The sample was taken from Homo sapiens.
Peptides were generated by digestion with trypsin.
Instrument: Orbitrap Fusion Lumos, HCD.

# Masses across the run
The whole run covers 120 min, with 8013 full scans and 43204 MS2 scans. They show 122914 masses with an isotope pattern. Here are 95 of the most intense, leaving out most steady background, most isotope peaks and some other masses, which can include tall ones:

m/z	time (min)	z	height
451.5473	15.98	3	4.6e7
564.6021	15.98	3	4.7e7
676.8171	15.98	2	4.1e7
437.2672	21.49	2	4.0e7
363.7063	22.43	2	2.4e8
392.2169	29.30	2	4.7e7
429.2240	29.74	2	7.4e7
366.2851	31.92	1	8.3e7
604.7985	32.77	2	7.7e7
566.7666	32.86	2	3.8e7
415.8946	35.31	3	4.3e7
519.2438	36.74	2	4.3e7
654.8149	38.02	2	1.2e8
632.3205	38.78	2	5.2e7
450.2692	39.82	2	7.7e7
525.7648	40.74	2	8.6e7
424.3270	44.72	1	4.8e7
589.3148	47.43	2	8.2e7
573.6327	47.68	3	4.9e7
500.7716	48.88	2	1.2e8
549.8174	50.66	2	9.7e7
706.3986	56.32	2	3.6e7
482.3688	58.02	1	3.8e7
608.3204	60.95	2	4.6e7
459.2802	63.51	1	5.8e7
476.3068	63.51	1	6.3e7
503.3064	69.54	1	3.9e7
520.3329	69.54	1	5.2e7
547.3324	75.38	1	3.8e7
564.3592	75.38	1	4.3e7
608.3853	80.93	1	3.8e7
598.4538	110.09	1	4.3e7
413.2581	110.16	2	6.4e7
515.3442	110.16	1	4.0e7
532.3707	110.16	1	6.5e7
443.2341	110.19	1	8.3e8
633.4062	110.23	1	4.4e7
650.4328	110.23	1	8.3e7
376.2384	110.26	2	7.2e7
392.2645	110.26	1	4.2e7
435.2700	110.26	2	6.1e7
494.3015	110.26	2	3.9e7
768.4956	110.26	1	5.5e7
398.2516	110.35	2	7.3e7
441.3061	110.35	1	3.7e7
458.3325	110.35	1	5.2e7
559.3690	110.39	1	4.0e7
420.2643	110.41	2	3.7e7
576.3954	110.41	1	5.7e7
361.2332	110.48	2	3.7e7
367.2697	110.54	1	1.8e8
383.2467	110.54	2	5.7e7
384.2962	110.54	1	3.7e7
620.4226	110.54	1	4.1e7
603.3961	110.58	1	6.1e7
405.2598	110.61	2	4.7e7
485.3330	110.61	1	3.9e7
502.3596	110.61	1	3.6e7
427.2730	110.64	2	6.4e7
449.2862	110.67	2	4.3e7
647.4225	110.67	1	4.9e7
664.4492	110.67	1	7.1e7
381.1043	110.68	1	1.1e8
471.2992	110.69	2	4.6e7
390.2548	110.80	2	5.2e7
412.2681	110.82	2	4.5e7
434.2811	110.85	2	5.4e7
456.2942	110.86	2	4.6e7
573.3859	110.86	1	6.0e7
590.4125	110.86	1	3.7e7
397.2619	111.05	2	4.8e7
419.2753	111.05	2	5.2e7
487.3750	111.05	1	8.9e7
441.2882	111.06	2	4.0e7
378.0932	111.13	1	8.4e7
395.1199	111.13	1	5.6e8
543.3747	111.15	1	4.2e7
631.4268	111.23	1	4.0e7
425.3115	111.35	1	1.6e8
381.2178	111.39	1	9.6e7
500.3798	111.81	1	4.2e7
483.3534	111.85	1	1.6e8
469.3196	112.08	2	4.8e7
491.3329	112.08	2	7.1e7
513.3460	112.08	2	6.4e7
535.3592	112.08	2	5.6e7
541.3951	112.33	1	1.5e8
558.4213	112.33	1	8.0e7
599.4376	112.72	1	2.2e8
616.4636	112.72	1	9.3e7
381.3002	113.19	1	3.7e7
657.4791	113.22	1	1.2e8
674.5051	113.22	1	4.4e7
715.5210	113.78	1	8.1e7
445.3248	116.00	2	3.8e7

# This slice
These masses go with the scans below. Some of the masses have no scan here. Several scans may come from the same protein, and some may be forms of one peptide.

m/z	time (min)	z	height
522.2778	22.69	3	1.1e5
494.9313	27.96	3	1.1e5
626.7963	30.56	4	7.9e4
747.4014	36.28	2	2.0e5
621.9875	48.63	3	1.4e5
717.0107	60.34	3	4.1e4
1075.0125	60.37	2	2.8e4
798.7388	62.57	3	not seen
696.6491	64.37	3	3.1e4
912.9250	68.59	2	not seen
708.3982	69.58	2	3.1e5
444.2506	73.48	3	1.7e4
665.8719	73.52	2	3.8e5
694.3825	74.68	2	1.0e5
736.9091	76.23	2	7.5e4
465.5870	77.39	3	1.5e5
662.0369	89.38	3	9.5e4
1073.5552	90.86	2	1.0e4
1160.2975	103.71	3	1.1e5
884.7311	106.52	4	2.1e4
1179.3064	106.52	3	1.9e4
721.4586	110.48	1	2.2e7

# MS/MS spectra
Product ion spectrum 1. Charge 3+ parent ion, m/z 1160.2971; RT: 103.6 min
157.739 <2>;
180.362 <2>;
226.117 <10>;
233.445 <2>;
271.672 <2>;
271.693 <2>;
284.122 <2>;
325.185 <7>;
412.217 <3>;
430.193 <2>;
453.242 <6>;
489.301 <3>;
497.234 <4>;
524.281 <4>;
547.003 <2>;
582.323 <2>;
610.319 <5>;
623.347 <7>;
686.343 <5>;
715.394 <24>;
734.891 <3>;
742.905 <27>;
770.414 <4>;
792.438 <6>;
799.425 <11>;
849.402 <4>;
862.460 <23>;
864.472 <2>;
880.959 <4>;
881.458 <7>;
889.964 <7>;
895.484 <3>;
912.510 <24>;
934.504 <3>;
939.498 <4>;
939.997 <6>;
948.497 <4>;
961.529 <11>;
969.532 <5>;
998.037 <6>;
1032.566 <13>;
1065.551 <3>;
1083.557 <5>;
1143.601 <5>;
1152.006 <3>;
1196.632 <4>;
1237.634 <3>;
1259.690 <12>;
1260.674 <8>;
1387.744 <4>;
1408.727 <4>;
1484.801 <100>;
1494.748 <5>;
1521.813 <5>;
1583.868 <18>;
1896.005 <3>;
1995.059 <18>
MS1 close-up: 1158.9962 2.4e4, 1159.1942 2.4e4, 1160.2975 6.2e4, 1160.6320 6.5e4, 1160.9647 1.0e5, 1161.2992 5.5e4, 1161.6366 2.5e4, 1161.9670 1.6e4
Ions assigned: y5 489.301, y7 715.394, y8 862.460, y9 961.529, y10 1032.566, y12 1259.690, y13 1387.744, y14 1484.801, y14++ 742.905, y15 1583.868, y15++ 792.438, b6 686.343, b7 799.425, b8 912.510, b9 969.532, b14 1408.727, b15 1521.813, b19 1896.005, b19++ 948.497, b20 1995.059, b20++ 998.037, y11-NH3 1143.601, b8-NH3 895.484, b18-H2O++ 889.964, b19-H2O++ 939.498, int PQ 226.117, int GPE 284.122, int VPQ 325.185, int DSNL 430.193, int PQVQ 453.242, int PQVQA 524.281, int PQVQAV 623.347, b19-H2O++ isotope 939.997
Sequence: IKQDSNLIGPEGGVLSSTVVPQVQAVFPEGALTK
Confidence: 0.90
Other contenders: -

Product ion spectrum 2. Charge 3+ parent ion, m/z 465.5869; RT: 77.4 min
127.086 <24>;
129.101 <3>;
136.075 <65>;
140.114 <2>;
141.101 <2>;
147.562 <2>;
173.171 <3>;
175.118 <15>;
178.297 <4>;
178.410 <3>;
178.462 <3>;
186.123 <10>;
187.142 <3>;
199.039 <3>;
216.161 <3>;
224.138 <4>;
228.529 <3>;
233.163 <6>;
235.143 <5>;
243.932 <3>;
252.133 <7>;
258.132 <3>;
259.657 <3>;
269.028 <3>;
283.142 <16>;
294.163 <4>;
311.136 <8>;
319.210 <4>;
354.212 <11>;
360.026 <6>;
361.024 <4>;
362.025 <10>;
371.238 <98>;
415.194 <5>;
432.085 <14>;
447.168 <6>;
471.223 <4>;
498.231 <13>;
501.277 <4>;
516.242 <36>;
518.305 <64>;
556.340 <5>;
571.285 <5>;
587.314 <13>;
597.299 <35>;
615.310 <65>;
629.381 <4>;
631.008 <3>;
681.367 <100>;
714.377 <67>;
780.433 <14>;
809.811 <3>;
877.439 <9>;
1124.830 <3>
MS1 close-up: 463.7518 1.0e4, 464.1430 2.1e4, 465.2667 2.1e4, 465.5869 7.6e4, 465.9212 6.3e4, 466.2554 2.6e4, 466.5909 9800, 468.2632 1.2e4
Ions assigned: y1 175.118, y3 371.238, y3++ 186.123, y4 518.305, y4++ 259.657, y5 681.367, y6 780.433, b2 252.133, b3 415.194, b4 516.242, b5 615.310, b6 714.377, b7 877.439, y3-NH3 354.212, y4-NH3 501.277, b4-H2O 498.231, b5-H2O 597.299, a1 127.086, a2 224.138, a5 587.314, int YF-CO 283.142, int YF 311.136, immonium Y 136.075
Sequence: [Carbamidomethyl]-PPYTVVYFPVR
Confidence: 0.75
Other contenders: none of these 0.25

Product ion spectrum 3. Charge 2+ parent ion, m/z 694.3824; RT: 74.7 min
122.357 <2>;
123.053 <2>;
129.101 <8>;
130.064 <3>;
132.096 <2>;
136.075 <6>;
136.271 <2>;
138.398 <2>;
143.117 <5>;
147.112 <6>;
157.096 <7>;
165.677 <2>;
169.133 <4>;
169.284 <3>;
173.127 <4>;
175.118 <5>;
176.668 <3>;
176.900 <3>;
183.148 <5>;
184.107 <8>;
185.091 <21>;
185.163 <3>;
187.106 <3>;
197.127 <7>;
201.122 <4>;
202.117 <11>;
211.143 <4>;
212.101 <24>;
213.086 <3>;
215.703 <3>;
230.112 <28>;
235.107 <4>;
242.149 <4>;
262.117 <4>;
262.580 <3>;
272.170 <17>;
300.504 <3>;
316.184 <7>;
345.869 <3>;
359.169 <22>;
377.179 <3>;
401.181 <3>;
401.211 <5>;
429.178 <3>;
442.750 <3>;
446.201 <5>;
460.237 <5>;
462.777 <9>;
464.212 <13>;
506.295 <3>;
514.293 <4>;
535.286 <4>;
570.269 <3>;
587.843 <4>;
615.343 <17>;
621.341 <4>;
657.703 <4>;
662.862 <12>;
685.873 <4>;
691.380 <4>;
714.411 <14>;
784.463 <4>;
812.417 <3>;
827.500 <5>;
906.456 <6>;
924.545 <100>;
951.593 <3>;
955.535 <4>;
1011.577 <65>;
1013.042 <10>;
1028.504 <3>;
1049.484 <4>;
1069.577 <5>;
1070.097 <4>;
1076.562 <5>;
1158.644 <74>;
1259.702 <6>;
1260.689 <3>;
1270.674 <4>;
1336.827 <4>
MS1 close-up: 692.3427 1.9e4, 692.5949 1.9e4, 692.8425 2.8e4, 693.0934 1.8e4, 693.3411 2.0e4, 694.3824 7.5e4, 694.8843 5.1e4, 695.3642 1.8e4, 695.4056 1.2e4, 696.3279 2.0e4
Ions assigned: y1 175.118, y2 272.170, y3 401.211, y4 514.293, y5 615.343, y6 714.411, y7 827.500, y8 924.545, y8++ 462.777, y9 1011.577, y9++ 506.295, y10 1158.644, y11 1259.702, b2 230.112, b3 377.179, b4 464.212, y11-H2O++ 621.341, b2-H2O 212.101, b3-H2O 359.169, b4-H2O 446.201, a2 202.117, int SP-CO 157.096, int VT-CO 173.127, int PI-CO 183.148, int SP 185.091, int VT 201.122, int PI 211.143, int FS 235.107
Sequence: [Carbamidomethyl]-ATFSPIVTLEPR
Confidence: 0.80
Other contenders: none of these 0.20

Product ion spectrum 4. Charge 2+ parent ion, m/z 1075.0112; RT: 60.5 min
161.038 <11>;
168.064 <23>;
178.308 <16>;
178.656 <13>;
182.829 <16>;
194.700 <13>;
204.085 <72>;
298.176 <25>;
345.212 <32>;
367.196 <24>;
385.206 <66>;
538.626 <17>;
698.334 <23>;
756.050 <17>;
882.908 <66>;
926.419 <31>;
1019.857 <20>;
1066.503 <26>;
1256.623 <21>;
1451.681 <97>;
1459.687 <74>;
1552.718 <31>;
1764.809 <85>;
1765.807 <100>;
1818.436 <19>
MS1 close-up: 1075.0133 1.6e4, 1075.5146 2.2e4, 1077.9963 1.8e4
Ions assigned: y3 345.212, y13 1451.681, y14 1552.718, y16 1764.809, y16++ 882.908, y17++ 926.419, b3 298.176, b4 385.206, b7 698.334, b4-H2O 367.196, precursor-NH3++ 1066.503, y16 isotope 1765.807
Sequence: SPLSPDTPSSEEVSYEVTPK
Confidence: 0.90
Other contenders: -

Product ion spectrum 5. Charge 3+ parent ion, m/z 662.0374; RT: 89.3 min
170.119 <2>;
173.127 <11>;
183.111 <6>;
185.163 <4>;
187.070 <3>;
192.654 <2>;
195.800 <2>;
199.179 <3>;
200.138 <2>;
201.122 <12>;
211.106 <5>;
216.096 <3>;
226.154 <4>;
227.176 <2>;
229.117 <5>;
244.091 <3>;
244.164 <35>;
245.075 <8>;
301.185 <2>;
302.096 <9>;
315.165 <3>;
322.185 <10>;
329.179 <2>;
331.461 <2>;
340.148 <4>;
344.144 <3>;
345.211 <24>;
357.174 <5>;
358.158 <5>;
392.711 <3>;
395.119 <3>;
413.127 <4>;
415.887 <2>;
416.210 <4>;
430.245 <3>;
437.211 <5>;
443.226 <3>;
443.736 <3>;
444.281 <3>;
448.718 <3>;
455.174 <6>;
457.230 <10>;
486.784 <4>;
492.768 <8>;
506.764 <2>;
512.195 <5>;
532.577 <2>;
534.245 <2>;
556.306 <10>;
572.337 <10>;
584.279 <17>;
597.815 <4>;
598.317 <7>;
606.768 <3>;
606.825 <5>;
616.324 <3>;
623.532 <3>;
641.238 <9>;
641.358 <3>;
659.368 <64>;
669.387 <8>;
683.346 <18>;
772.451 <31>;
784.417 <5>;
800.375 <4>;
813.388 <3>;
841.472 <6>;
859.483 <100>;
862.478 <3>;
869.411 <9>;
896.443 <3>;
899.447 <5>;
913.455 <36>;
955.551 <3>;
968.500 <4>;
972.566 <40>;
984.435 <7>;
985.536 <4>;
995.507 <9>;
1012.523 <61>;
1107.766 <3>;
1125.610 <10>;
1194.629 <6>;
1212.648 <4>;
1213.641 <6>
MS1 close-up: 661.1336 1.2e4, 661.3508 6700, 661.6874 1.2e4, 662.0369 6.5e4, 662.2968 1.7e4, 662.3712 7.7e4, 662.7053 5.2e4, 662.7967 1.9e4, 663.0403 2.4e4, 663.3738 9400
Ions assigned: y2 244.164, y3 345.211, y4 444.281, y5 572.337, y6 659.368, y7 772.451, y8 859.483, y8++ 430.245, y9 972.566, y9++ 486.784, b2 200.138, b4 443.226, b5 556.306, b6 669.387, b7 784.417, b7++ 392.711, b8 913.455, b8++ 457.230, b9 1012.523, b9++ 506.764, b10 1125.610, b11 1212.648, b11++ 606.825, y2-H2O 226.154, y6-H2O 641.358, y8-H2O 841.472, b2-NH3 183.111, b8-NH3++ 448.718, b9-NH3 995.507, b11-H2O 1194.629, b11-H2O++ 597.815, int IS-CO 173.127, int IL-CO 199.179, int IS 201.122, int SQ 216.096, int IL 227.176, int LD 229.117, int NE 244.091, int DE 245.075, int SQV 315.165, int LSQ 329.179, int LDE-H2O 340.148, int DEV 344.144, int NEI 357.174, int LDE 358.158, int SLSQ 416.210
Sequence: AKNEILDEVISLSQVTPK
Confidence: 0.99
Other contenders: -

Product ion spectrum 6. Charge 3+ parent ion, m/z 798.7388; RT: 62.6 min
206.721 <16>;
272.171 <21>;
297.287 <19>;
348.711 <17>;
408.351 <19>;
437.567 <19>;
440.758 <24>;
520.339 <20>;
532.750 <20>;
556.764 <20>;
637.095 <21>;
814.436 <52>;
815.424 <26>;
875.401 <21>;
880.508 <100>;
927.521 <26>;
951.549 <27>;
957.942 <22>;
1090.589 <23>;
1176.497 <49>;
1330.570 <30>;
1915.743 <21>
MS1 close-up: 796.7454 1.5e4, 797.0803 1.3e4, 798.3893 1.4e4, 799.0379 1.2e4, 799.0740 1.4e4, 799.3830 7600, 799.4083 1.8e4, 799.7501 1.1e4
Ions assigned: y8 880.508, y8++ 440.758, y9 951.549, b8 875.401, b11 1176.497, b13 1330.570
Sequence: [Carbamidomethyl]-KGSSEESLGEDPGLAPEPLPTVK
Confidence: 0.10
Other contenders: K[Carbamidomethyl]GSSEESLGEDPGLAPEPLPTVK 0.05; KGSSE[Carbamidomethyl]ESLGEDPGLAPEPLPTVK 0.05; KGSSEE[Carbamidomethyl]SLGEDPGLAPEPLPTVK 0.05; none of these 0.75
The peaks do not settle the modification site.

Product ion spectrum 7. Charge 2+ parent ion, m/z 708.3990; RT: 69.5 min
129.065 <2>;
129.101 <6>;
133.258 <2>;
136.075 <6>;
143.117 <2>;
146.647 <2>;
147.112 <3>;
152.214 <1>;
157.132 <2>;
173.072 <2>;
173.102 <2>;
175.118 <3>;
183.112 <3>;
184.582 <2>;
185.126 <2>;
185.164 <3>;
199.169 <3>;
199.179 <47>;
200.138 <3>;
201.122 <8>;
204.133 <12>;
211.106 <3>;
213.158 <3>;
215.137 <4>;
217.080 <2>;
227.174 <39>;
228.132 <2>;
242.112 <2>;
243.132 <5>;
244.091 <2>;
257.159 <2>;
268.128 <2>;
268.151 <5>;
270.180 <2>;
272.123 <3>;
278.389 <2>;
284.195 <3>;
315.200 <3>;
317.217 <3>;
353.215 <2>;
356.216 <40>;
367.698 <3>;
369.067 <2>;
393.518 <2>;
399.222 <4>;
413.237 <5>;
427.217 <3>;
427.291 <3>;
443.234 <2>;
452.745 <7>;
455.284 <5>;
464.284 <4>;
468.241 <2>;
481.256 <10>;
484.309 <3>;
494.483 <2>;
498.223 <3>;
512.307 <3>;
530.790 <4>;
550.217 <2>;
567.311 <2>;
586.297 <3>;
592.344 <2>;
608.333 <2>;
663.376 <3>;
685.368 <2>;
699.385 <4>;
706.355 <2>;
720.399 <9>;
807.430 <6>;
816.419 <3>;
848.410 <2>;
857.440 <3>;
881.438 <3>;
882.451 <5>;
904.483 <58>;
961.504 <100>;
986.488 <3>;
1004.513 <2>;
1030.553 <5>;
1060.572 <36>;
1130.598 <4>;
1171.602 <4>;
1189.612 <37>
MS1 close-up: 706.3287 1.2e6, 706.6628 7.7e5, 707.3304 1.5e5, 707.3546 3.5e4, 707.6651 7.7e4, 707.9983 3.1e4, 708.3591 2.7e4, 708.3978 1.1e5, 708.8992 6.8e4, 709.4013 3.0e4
Ions assigned: y1 147.112, y2 204.133, y3 317.217, y4 464.284, y5 592.344, y6 663.376, y7 720.399, y8 807.430, y9 904.483, y9++ 452.745, y10 961.504, y10++ 481.256, y11 1060.572, y11++ 530.790, y12 1189.612, b2 227.174, b3 356.216, b4 455.284, b5 512.307, y1-H2O 129.101, y12-H2O 1171.602, a2 199.179, a4 427.291, a5 484.309, precursor-H2O++ 699.385, int GA 129.065, int IE-CO 215.137, int GPS 242.112, int IE 243.132, int IEVG 399.222
Sequence: LIEVGPSGAQFLGK
Confidence: 0.99
Other contenders: -

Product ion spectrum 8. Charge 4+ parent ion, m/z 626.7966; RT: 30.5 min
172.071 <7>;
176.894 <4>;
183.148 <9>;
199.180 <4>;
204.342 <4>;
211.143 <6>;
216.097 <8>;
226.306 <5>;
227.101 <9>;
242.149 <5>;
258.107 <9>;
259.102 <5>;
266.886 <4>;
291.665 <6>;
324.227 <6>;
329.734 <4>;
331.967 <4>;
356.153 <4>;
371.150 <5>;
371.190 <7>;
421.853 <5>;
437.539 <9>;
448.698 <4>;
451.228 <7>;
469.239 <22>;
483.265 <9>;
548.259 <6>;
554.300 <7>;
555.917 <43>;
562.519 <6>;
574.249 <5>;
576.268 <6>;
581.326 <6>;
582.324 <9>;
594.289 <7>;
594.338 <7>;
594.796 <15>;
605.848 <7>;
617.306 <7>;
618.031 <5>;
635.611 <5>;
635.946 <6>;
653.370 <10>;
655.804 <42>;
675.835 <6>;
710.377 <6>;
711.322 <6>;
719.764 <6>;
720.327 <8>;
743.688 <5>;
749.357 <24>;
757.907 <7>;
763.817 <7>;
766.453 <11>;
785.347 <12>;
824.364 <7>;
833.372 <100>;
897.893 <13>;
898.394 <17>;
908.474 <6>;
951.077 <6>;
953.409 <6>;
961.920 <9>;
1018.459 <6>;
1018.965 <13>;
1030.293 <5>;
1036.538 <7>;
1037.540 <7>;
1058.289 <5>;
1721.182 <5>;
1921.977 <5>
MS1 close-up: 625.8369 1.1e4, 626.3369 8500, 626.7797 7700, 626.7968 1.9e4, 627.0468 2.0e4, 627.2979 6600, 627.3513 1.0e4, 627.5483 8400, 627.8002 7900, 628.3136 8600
Ions assigned: y11++ 655.804, y11+++ 437.539, y12++ 720.327, y14++ 833.372, y14+++ 555.917, y15++ 897.893, y16++ 961.920, y17++ 1018.459, y19+++ 749.357, b2 172.071, b3 259.102, b4 356.153, b5 469.239, b6 582.324, b7 710.377, y12-H2O++ 711.322, y14-H2O++ 824.364, y16-NH3++ 953.409, b5-H2O 451.228, int PI-CO 183.148, int PI 211.143, int EP 227.101, int IQ 242.149, int QE 258.107, int PII 324.227, int IQE 371.190, int PIIQE 581.326, y15++ isotope 898.394, y17++ isotope 1018.965
Sequence: [Carbamidomethyl]-GGSPIIQEPEEPSEHREESSPR
Confidence: 0.35
Other contenders: none of these 0.65

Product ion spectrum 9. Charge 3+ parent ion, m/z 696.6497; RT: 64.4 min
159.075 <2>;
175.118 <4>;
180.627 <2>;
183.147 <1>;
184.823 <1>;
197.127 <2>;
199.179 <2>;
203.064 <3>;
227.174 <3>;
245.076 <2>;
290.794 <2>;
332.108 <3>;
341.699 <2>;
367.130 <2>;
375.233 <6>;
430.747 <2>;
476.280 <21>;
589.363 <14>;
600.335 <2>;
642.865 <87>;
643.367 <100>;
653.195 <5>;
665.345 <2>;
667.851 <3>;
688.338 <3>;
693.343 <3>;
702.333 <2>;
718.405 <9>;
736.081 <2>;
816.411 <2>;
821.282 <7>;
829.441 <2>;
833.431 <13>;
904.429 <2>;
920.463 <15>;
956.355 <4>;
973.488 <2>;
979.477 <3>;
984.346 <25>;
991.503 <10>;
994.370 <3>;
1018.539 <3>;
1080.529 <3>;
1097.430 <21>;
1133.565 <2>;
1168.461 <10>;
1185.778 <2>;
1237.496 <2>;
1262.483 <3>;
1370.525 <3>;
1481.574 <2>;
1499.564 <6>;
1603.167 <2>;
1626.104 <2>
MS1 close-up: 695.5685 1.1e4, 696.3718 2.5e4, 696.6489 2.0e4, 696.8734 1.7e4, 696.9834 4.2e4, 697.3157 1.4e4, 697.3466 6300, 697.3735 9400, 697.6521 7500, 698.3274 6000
Ions assigned: y1 175.118, y3 375.233, y4 476.280, y5 589.363, y6 718.405, y7 833.431, y8 920.463, y9 991.503, b5 653.195, b7 821.282, b8 984.346, b9 1097.430, b10 1168.461, b12 1370.525, b13 1499.564, y7-NH3 816.411, y9-H2O 973.488, b11-H2O 1237.496, a8 956.355, int AS 159.075, int SD 203.064, int DE 245.076, int SDE 332.108
Sequence: C[Carbamidomethyl]N[Ammonia-loss]EEHPAYLASDEITTVR
Confidence: 0.70
Other contenders: none of these 0.30

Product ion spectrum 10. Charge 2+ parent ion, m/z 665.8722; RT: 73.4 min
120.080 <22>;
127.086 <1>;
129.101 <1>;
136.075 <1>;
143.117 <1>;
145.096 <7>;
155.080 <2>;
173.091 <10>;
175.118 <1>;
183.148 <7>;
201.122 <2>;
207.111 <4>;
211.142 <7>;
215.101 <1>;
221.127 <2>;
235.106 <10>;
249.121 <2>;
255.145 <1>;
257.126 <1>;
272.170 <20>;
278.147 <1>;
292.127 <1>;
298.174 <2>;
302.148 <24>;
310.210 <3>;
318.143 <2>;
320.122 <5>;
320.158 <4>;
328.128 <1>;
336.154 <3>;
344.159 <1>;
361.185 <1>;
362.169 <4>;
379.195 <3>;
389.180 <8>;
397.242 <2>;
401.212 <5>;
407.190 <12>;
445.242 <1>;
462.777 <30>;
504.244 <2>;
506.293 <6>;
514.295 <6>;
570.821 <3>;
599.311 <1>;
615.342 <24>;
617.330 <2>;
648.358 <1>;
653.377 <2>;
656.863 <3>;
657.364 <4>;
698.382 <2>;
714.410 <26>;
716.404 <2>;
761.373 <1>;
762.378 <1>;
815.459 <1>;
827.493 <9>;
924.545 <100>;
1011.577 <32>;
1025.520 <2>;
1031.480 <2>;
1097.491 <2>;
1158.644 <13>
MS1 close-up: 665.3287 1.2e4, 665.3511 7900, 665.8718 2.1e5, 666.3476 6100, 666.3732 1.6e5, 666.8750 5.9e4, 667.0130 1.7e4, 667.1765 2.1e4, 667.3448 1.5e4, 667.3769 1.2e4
Ions assigned: y1 175.118, y2 272.170, y3 401.212, y4 514.295, y5 615.342, y6 714.410, y7 827.493, y8 924.545, y8++ 462.777, y9 1011.577, y9++ 506.293, y10 1158.644, b2 173.091, b3 320.158, b4 407.190, b5 504.244, b6 617.330, y2-NH3 255.145, y10-H2O++ 570.821, b2-H2O 155.080, b3-H2O 302.148, b4-H2O 389.180, b6-H2O 599.311, b7-H2O 698.382, a2 145.096, a4 379.195, precursor-H2O++ 656.863, int PI-CO 183.148, int VT 201.122, int FS-CO 207.111, int PI 211.142, int TF-CO 221.127, int FS 235.106, int TF 249.121, int SPI 298.174, int PIV 310.210, int TFS-H2O 318.143, int TFS 336.154, int SPIV 397.242, int FSPI 445.242, immonium F 120.080, precursor-H2O++ isotope 657.364
Sequence: ATFSPIVTLEPR
Confidence: 0.99
Other contenders: -

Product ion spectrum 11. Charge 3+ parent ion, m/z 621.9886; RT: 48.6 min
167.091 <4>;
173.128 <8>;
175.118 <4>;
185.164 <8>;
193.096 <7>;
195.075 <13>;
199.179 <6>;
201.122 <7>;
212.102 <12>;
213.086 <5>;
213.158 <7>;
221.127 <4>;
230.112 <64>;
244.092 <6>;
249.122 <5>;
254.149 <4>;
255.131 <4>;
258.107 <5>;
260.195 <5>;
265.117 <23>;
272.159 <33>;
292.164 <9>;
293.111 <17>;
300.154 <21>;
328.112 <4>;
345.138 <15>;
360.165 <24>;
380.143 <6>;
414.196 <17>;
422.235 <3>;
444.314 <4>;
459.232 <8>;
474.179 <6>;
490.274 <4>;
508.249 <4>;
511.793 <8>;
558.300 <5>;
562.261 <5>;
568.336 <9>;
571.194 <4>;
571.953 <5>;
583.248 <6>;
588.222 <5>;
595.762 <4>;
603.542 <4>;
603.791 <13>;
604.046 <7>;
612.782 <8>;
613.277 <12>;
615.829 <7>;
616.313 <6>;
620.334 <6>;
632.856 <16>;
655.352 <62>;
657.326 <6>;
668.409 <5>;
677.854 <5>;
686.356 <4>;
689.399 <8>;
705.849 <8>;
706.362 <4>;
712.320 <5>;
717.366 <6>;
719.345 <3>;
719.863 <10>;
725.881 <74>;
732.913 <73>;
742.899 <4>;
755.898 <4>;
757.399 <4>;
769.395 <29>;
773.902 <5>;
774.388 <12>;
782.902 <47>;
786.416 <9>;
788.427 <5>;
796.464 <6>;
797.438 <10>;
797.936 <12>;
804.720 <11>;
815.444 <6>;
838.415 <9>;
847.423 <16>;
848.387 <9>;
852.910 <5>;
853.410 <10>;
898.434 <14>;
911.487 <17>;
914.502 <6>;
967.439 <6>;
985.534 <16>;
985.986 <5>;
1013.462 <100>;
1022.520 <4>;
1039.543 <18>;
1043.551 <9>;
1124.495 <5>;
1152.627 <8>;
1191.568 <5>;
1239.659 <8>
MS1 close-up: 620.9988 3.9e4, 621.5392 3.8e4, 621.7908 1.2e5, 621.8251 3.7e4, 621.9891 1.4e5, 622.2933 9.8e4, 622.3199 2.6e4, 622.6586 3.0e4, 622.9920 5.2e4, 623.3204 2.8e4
Ions assigned: y2 260.195, y4 444.314, y6 668.409, y7 796.464, y8 911.487, y9 1039.543, y10 1152.627, y11 1239.659, y11++ 620.334, y13++ 725.881, y14++ 782.902, y15++ 847.423, b2 300.154, b3 414.196, b6 712.320, y9-NH3 1022.520, y13-NH3++ 717.366, y14-H2O++ 773.902, y14-NH3++ 774.388, y15-H2O++ 838.415, a2 272.159, precursor-NH3+++ 616.313
Sequence: [Carbamidomethyl]-IENPNSLQDQSHALLK
Confidence: 0.80
Other contenders: none of these 0.20

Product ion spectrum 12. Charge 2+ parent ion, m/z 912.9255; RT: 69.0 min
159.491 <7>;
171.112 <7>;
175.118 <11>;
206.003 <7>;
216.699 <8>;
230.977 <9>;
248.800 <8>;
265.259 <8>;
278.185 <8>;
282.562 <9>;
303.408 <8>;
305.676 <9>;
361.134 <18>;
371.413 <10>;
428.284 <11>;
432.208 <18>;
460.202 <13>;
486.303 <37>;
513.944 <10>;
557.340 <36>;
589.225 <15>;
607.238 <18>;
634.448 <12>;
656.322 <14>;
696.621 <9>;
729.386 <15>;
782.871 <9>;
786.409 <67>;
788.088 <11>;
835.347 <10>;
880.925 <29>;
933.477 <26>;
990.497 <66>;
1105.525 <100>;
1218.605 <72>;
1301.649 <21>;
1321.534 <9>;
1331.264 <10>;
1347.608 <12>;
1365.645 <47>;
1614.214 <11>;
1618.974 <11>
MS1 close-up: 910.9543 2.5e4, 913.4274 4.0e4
Ions assigned: y1 175.118, y4 486.303, y5 557.340, y7 729.386, y8 786.409, y9 933.477, y10 990.497, y11 1105.525, y12 1218.605, y13 1365.645, b4 361.134, b5 460.202, b6 607.238, b8 835.347, y13-CH4SO 1301.649, b6-H2O 589.225, b7-CH4SO 656.322, b14-H2O 1321.534, a5 432.208, precursor-CH4SO++ 880.925
Sequence: ASSDVM[Oxidation]LN[Deamidated]GFGGDAPTLR
Confidence: 0.99
Other contenders: -

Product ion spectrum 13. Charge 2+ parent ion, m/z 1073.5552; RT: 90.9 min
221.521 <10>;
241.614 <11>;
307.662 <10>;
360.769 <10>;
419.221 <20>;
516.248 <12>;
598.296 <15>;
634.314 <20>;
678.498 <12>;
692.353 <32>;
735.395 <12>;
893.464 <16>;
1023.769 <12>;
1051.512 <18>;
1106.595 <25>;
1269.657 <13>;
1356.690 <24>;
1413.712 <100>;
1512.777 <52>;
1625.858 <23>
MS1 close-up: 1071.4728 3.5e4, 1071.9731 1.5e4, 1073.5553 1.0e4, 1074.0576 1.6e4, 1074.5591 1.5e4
Ions assigned: y4 419.221, y7 692.353, y11 1106.595, y12 1269.657, y13 1356.690, y14 1413.712, y15 1512.777, y16 1625.858, b6 634.314
Sequence: TSNFALVGSYTLSLSSVGNTK
Confidence: 0.90
Other contenders: -

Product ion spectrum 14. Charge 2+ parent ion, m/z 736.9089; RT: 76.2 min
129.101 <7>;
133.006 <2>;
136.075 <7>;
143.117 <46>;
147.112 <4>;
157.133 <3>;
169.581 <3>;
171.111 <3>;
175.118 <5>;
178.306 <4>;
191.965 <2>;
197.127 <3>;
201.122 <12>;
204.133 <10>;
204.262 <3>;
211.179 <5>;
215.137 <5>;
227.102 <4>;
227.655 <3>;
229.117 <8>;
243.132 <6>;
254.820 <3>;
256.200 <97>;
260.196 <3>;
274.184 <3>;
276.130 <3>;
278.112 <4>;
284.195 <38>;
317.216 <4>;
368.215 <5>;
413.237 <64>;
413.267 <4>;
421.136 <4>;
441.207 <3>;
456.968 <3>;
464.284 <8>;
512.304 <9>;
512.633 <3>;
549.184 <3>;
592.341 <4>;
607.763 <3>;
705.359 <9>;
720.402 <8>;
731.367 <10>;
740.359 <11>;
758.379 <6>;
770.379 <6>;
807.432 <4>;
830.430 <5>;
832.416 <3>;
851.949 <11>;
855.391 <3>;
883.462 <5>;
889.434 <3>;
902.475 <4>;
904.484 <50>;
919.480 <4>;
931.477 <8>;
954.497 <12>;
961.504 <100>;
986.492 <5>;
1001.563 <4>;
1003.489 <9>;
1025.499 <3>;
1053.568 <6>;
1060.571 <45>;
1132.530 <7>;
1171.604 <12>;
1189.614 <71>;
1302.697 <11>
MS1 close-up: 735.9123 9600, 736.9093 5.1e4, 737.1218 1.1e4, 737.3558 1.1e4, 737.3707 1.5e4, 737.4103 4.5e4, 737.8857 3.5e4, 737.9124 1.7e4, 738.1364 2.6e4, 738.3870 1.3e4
Against scan 7, this peptide measures about 57.02 Da heavier. Shared peaks include scan 7's y4, y5, y7, y8, y9, y10, y11 and y12. Moved by the same mass: that scan's b2 to 284.195, b3 to 413.237, b4 to 512.304.
Ions assigned: y1 147.112, y2 204.133, y3 317.216, y4 464.284, y5 592.341, y7 720.402, y8 807.432, y9 904.484, y10 961.504, y11 1060.571, y12 1189.614, y13 1302.697, b1 171.111, b2 284.195, b3 413.237, b4 512.304, y1-H2O 129.101, y12-H2O 1171.604, a1 143.117, a2 256.200, int EV-CO 201.122, int IE-CO 215.137, int EV 229.117, int IE 243.132, int PSGAQ 441.207
Sequence: [Carbamidomethyl]-LIEVGPSGAQFLGK
Confidence: 0.85
Other contenders: none of these 0.15

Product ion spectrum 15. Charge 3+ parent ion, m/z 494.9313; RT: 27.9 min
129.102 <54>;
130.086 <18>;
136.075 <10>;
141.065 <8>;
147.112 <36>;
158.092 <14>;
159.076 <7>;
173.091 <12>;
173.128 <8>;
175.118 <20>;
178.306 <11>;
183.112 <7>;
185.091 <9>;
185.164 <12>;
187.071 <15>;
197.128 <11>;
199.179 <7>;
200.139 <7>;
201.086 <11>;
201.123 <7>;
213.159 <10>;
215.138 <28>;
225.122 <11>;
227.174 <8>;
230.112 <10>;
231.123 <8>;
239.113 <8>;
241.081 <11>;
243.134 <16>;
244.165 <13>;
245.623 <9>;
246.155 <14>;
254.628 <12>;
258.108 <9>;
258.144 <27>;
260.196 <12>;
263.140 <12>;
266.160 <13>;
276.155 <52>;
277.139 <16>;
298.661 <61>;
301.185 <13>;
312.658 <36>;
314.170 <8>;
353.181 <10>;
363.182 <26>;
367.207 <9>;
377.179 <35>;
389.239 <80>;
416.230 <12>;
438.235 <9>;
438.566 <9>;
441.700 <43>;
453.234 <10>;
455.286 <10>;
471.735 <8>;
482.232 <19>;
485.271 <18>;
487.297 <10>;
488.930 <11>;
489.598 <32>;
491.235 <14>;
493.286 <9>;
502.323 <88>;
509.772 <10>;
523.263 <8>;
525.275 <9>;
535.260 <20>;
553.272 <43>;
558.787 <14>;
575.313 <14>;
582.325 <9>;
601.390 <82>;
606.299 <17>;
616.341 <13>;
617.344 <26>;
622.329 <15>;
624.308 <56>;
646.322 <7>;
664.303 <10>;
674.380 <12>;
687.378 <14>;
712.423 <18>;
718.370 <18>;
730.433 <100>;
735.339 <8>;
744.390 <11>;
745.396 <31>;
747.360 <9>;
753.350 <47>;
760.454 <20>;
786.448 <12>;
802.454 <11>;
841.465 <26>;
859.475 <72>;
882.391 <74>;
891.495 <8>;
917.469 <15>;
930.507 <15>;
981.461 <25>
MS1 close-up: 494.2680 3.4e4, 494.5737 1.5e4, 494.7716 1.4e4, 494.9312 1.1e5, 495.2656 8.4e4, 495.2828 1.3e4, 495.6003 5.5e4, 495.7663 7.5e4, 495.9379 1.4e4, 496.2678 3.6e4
Ions assigned: y1 147.112, y2 276.155, y3 389.239, y4 502.323, y5 601.390, y6 730.433, y7 859.475, y8 930.507, y10++ 558.787, b2 266.160, b3 367.207, b4 482.232, b5 553.272, b5++ 277.139, b6 624.308, b6++ 312.658, b7 753.350, b7++ 377.179, b8 882.391, b8++ 441.700, b9 981.461, b9++ 491.235, y1-H2O 129.102, y1-NH3 130.086, y2-H2O 258.144, y6-H2O 712.423, y7-H2O 841.465, b5-H2O 535.260, b6-H2O 606.299, b7-H2O 735.339, a5 525.275, precursor-H2O+++ 488.930, int DA-CO 159.076, int AE-CO 173.091, int VL-CO 185.164, int DA 187.071, int LL-CO 199.179, int AE 201.086, int VL 213.159, int LE-CO 215.138, int LE-H2O 225.122, int LL 227.174, int HT 239.113, int LE 243.134, int DAA 258.108, int EVLL 455.286
Sequence: KHTDAAEEVLLEK
Confidence: 0.99
Other contenders: -

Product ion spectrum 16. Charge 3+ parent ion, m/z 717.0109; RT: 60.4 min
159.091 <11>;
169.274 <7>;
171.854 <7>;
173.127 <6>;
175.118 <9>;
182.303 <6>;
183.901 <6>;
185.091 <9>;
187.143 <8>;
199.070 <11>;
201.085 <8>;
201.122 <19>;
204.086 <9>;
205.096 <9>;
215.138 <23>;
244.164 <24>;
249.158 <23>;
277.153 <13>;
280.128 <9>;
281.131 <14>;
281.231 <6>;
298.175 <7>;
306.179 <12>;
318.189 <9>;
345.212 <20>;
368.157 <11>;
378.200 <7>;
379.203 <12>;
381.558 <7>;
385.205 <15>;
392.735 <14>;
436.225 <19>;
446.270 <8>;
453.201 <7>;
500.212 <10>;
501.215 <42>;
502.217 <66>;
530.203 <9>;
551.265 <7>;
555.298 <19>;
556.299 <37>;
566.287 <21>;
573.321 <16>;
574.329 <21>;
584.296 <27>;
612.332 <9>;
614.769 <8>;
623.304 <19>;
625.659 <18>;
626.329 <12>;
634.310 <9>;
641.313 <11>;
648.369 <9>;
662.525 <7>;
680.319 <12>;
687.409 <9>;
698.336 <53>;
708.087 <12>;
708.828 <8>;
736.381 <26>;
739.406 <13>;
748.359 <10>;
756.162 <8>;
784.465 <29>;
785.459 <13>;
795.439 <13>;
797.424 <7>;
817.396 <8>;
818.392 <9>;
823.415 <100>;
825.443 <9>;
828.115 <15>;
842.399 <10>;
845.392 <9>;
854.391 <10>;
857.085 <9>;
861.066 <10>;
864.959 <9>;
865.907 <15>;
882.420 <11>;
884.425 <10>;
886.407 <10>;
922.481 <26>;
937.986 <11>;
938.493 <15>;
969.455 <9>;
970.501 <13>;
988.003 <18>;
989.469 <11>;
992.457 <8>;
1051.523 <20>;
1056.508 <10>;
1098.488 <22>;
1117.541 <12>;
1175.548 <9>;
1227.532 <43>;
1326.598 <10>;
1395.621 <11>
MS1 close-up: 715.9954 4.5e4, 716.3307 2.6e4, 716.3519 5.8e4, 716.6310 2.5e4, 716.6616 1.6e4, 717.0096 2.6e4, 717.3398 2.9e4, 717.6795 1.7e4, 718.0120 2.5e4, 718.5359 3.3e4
The same neutral mass as scan 4, at another charge and at about the same time. Shared peaks include that scan's b3, b4, b7 and y3.
Ions assigned: y2 244.164, y3 345.212, y5 573.321, y6 736.381, y7 823.415, y8 922.481, y9 1051.523, b2 185.091, b3 298.175, b4 385.205, b7 698.336, b9 882.420, b10 969.455, b11 1098.488, b12 1227.532, b13 1326.598, y5-NH3 556.299, b7-H2O 680.319, b14-H2O 1395.621, int PSSEE 530.203
Sequence: SPLSPDTPSSEEVSYEVTPK
Confidence: 0.99
Other contenders: -

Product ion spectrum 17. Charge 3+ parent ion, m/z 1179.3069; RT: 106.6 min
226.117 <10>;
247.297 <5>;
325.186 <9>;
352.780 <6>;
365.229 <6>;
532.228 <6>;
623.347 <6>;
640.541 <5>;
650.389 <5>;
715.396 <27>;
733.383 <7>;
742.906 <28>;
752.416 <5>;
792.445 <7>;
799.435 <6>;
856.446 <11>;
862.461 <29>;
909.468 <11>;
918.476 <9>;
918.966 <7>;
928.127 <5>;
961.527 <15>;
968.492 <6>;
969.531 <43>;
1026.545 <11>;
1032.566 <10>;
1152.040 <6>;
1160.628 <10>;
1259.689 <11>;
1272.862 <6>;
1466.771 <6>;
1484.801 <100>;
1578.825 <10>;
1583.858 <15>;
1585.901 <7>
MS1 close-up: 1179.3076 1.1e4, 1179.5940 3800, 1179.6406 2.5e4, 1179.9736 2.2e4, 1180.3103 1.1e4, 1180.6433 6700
Ions assigned: y7 715.396, y8 862.461, y9 961.527, y10 1032.566, y11 1160.628, y12 1259.689, y14 1484.801, y14++ 742.906, y15 1583.858, y15++ 792.445, b7 856.446, b8 969.531, b9 1026.545, b14++ 733.383, b15 1578.825, y14-H2O 1466.771, b18-H2O++ 918.476, b18-NH3++ 918.966, b19-NH3++ 968.492, int PQ 226.117, int VPQ 325.186, int PQVQAV 623.347
Sequence: [Carbamidomethyl]-IKQDSNLIGPEGGVLSSTVVPQVQAVFPEGALTK
Confidence: 0.35
Other contenders: none of these 0.65

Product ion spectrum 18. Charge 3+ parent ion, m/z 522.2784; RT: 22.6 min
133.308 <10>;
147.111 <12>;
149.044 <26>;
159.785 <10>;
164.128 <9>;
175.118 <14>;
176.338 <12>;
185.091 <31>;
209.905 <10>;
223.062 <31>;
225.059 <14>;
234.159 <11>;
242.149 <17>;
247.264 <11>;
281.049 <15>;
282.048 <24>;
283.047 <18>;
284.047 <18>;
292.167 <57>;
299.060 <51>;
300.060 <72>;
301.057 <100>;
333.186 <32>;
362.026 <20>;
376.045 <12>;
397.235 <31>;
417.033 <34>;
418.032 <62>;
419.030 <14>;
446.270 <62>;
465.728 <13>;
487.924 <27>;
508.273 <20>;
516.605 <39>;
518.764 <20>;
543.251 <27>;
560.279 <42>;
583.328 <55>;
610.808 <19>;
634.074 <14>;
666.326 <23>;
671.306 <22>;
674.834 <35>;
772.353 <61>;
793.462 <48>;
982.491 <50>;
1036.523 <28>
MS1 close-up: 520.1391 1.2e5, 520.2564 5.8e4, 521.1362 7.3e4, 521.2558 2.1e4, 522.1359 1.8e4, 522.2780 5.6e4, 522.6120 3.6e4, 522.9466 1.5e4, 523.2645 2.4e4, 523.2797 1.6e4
Ions assigned: y1 175.118, y3 333.186, y4 446.270, y5 583.328, y5++ 292.167, y7 793.462, y7++ 397.235, b4 543.251, b5 671.306, b6 772.353, b8 982.491, b9++ 560.279, precursor-NH3+++ 516.605
Sequence: [Carbamidomethyl]-AREEQTPLHIASR
Confidence: 0.20
Other contenders: ARE[Carbamidomethyl]EQTPLHIASR 0.20; AREE[Carbamidomethyl]QTPLHIASR 0.20; none of these 0.40
The peaks do not settle the modification site.

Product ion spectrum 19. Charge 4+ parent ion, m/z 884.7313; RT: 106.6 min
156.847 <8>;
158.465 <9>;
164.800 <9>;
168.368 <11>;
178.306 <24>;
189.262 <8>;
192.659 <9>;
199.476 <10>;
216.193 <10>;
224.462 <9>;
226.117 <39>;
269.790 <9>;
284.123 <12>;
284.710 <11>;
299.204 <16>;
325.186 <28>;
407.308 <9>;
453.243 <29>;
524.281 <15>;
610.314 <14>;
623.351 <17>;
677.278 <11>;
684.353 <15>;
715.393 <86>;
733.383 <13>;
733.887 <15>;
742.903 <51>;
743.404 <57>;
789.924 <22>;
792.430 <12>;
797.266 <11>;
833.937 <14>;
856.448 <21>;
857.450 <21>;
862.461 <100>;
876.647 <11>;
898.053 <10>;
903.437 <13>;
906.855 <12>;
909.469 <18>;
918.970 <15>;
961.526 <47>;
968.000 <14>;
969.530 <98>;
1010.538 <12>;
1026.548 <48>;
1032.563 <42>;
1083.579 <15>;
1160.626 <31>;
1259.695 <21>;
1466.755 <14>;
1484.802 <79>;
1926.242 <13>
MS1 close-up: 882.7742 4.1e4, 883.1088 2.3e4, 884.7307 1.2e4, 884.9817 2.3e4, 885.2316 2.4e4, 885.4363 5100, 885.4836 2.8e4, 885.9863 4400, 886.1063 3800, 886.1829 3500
Ions assigned: y7 715.393, y8 862.461, y9 961.526, y10 1032.563, y11 1160.626, y12 1259.695, y14 1484.802, y14++ 742.903, y15++ 792.430, b2 299.204, b7 856.448, b8 969.530, b9 1026.548, b14++ 733.383, b15++ 789.924, y14-H2O++ 733.887, b4-H2O 524.281, b18-NH3++ 918.970, b19-H2O++ 968.000, int PQ 226.117, int GPE 284.123, int VPQ 325.186, int PQVQ 453.243, int PQVQAV 623.351, y14++ isotope 743.404, b7 isotope 857.450
Sequence: [Carbamidomethyl]-IKQDSNLIGPEGGVLSSTVVPQVQAVFPEGALTK
Confidence: 0.25
Other contenders: IK[Carbamidomethyl]QDSNLIGPEGGVLSSTVVPQVQAVFPEGALTK 0.10; none of these 0.65
The peaks do not settle the modification site.

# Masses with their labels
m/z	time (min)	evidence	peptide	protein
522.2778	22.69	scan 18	[Carbamidomethyl]-AREEQTPLHIASR (only a guess)	ANK2, if the peptide is right
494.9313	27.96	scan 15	KHTDAAEEVLLEK	HIBCH
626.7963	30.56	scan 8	[Carbamidomethyl]-GGSPIIQEPEEPSEHREESSPR (only a guess)	ANK2, if the peptide is right
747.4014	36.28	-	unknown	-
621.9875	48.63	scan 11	[Carbamidomethyl]-IENPNSLQDQSHALLK (uncertain)	ANK2, if the peptide is right
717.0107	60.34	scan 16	SPLSPDTPSSEEVSYEVTPK	ANK2
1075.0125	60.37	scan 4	SPLSPDTPSSEEVSYEVTPK	ANK2
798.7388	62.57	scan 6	[Carbamidomethyl]-KGSSEESLGEDPGLAPEPLPTVK (only a guess)	ANK2, if the peptide is right
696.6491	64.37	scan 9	C[Carbamidomethyl]N[Ammonia-loss]EEHPAYLASDEITTVR (uncertain)	OPA1, if the peptide is right
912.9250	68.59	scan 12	ASSDVM[Oxidation]LN[Deamidated]GFGGDAPTLR	ANK2
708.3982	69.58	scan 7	LIEVGPSGAQFLGK	ANK2
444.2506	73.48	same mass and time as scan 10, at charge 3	ATFSPIVTLEPR	ANK2
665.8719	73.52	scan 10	ATFSPIVTLEPR	ANK2
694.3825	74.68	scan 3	[Carbamidomethyl]-ATFSPIVTLEPR (uncertain)	ANK2, if the peptide is right
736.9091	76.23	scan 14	[Carbamidomethyl]-LIEVGPSGAQFLGK	ANK2
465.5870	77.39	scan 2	[Carbamidomethyl]-PPYTVVYFPVR (uncertain)	GSTP1, if the peptide is right
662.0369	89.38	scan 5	AKNEILDEVISLSQVTPK	OPA1
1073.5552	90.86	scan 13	TSNFALVGSYTLSLSSVGNTK	ANLN
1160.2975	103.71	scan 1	IKQDSNLIGPEGGVLSSTVVPQVQAVFPEGALTK	ANK2
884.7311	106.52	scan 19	[Carbamidomethyl]-IKQDSNLIGPEGGVLSSTVVPQVQAVFPEGALTK (only a guess)	ANK2, if the peptide is right
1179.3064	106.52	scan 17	[Carbamidomethyl]-IKQDSNLIGPEGGVLSSTVVPQVQAVFPEGALTK (only a guess)	ANK2, if the peptide is right
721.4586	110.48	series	likely a PEG-type polymer or detergent, in a series 44.026 Da apart in neutral mass	-

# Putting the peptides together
- Scans 1, 4, 7, 10, 12, 14 and 16: 5 peptides of Ankyrin-2 (ANK2, Q01484). These scans cover residues 1030-1043, 1157-1190, 1214-1225, 1242-1259 and 2534-2553 of its 3957 residues. Scans 3, 6, 8, 11, 17, 18 and 19 may belong here too.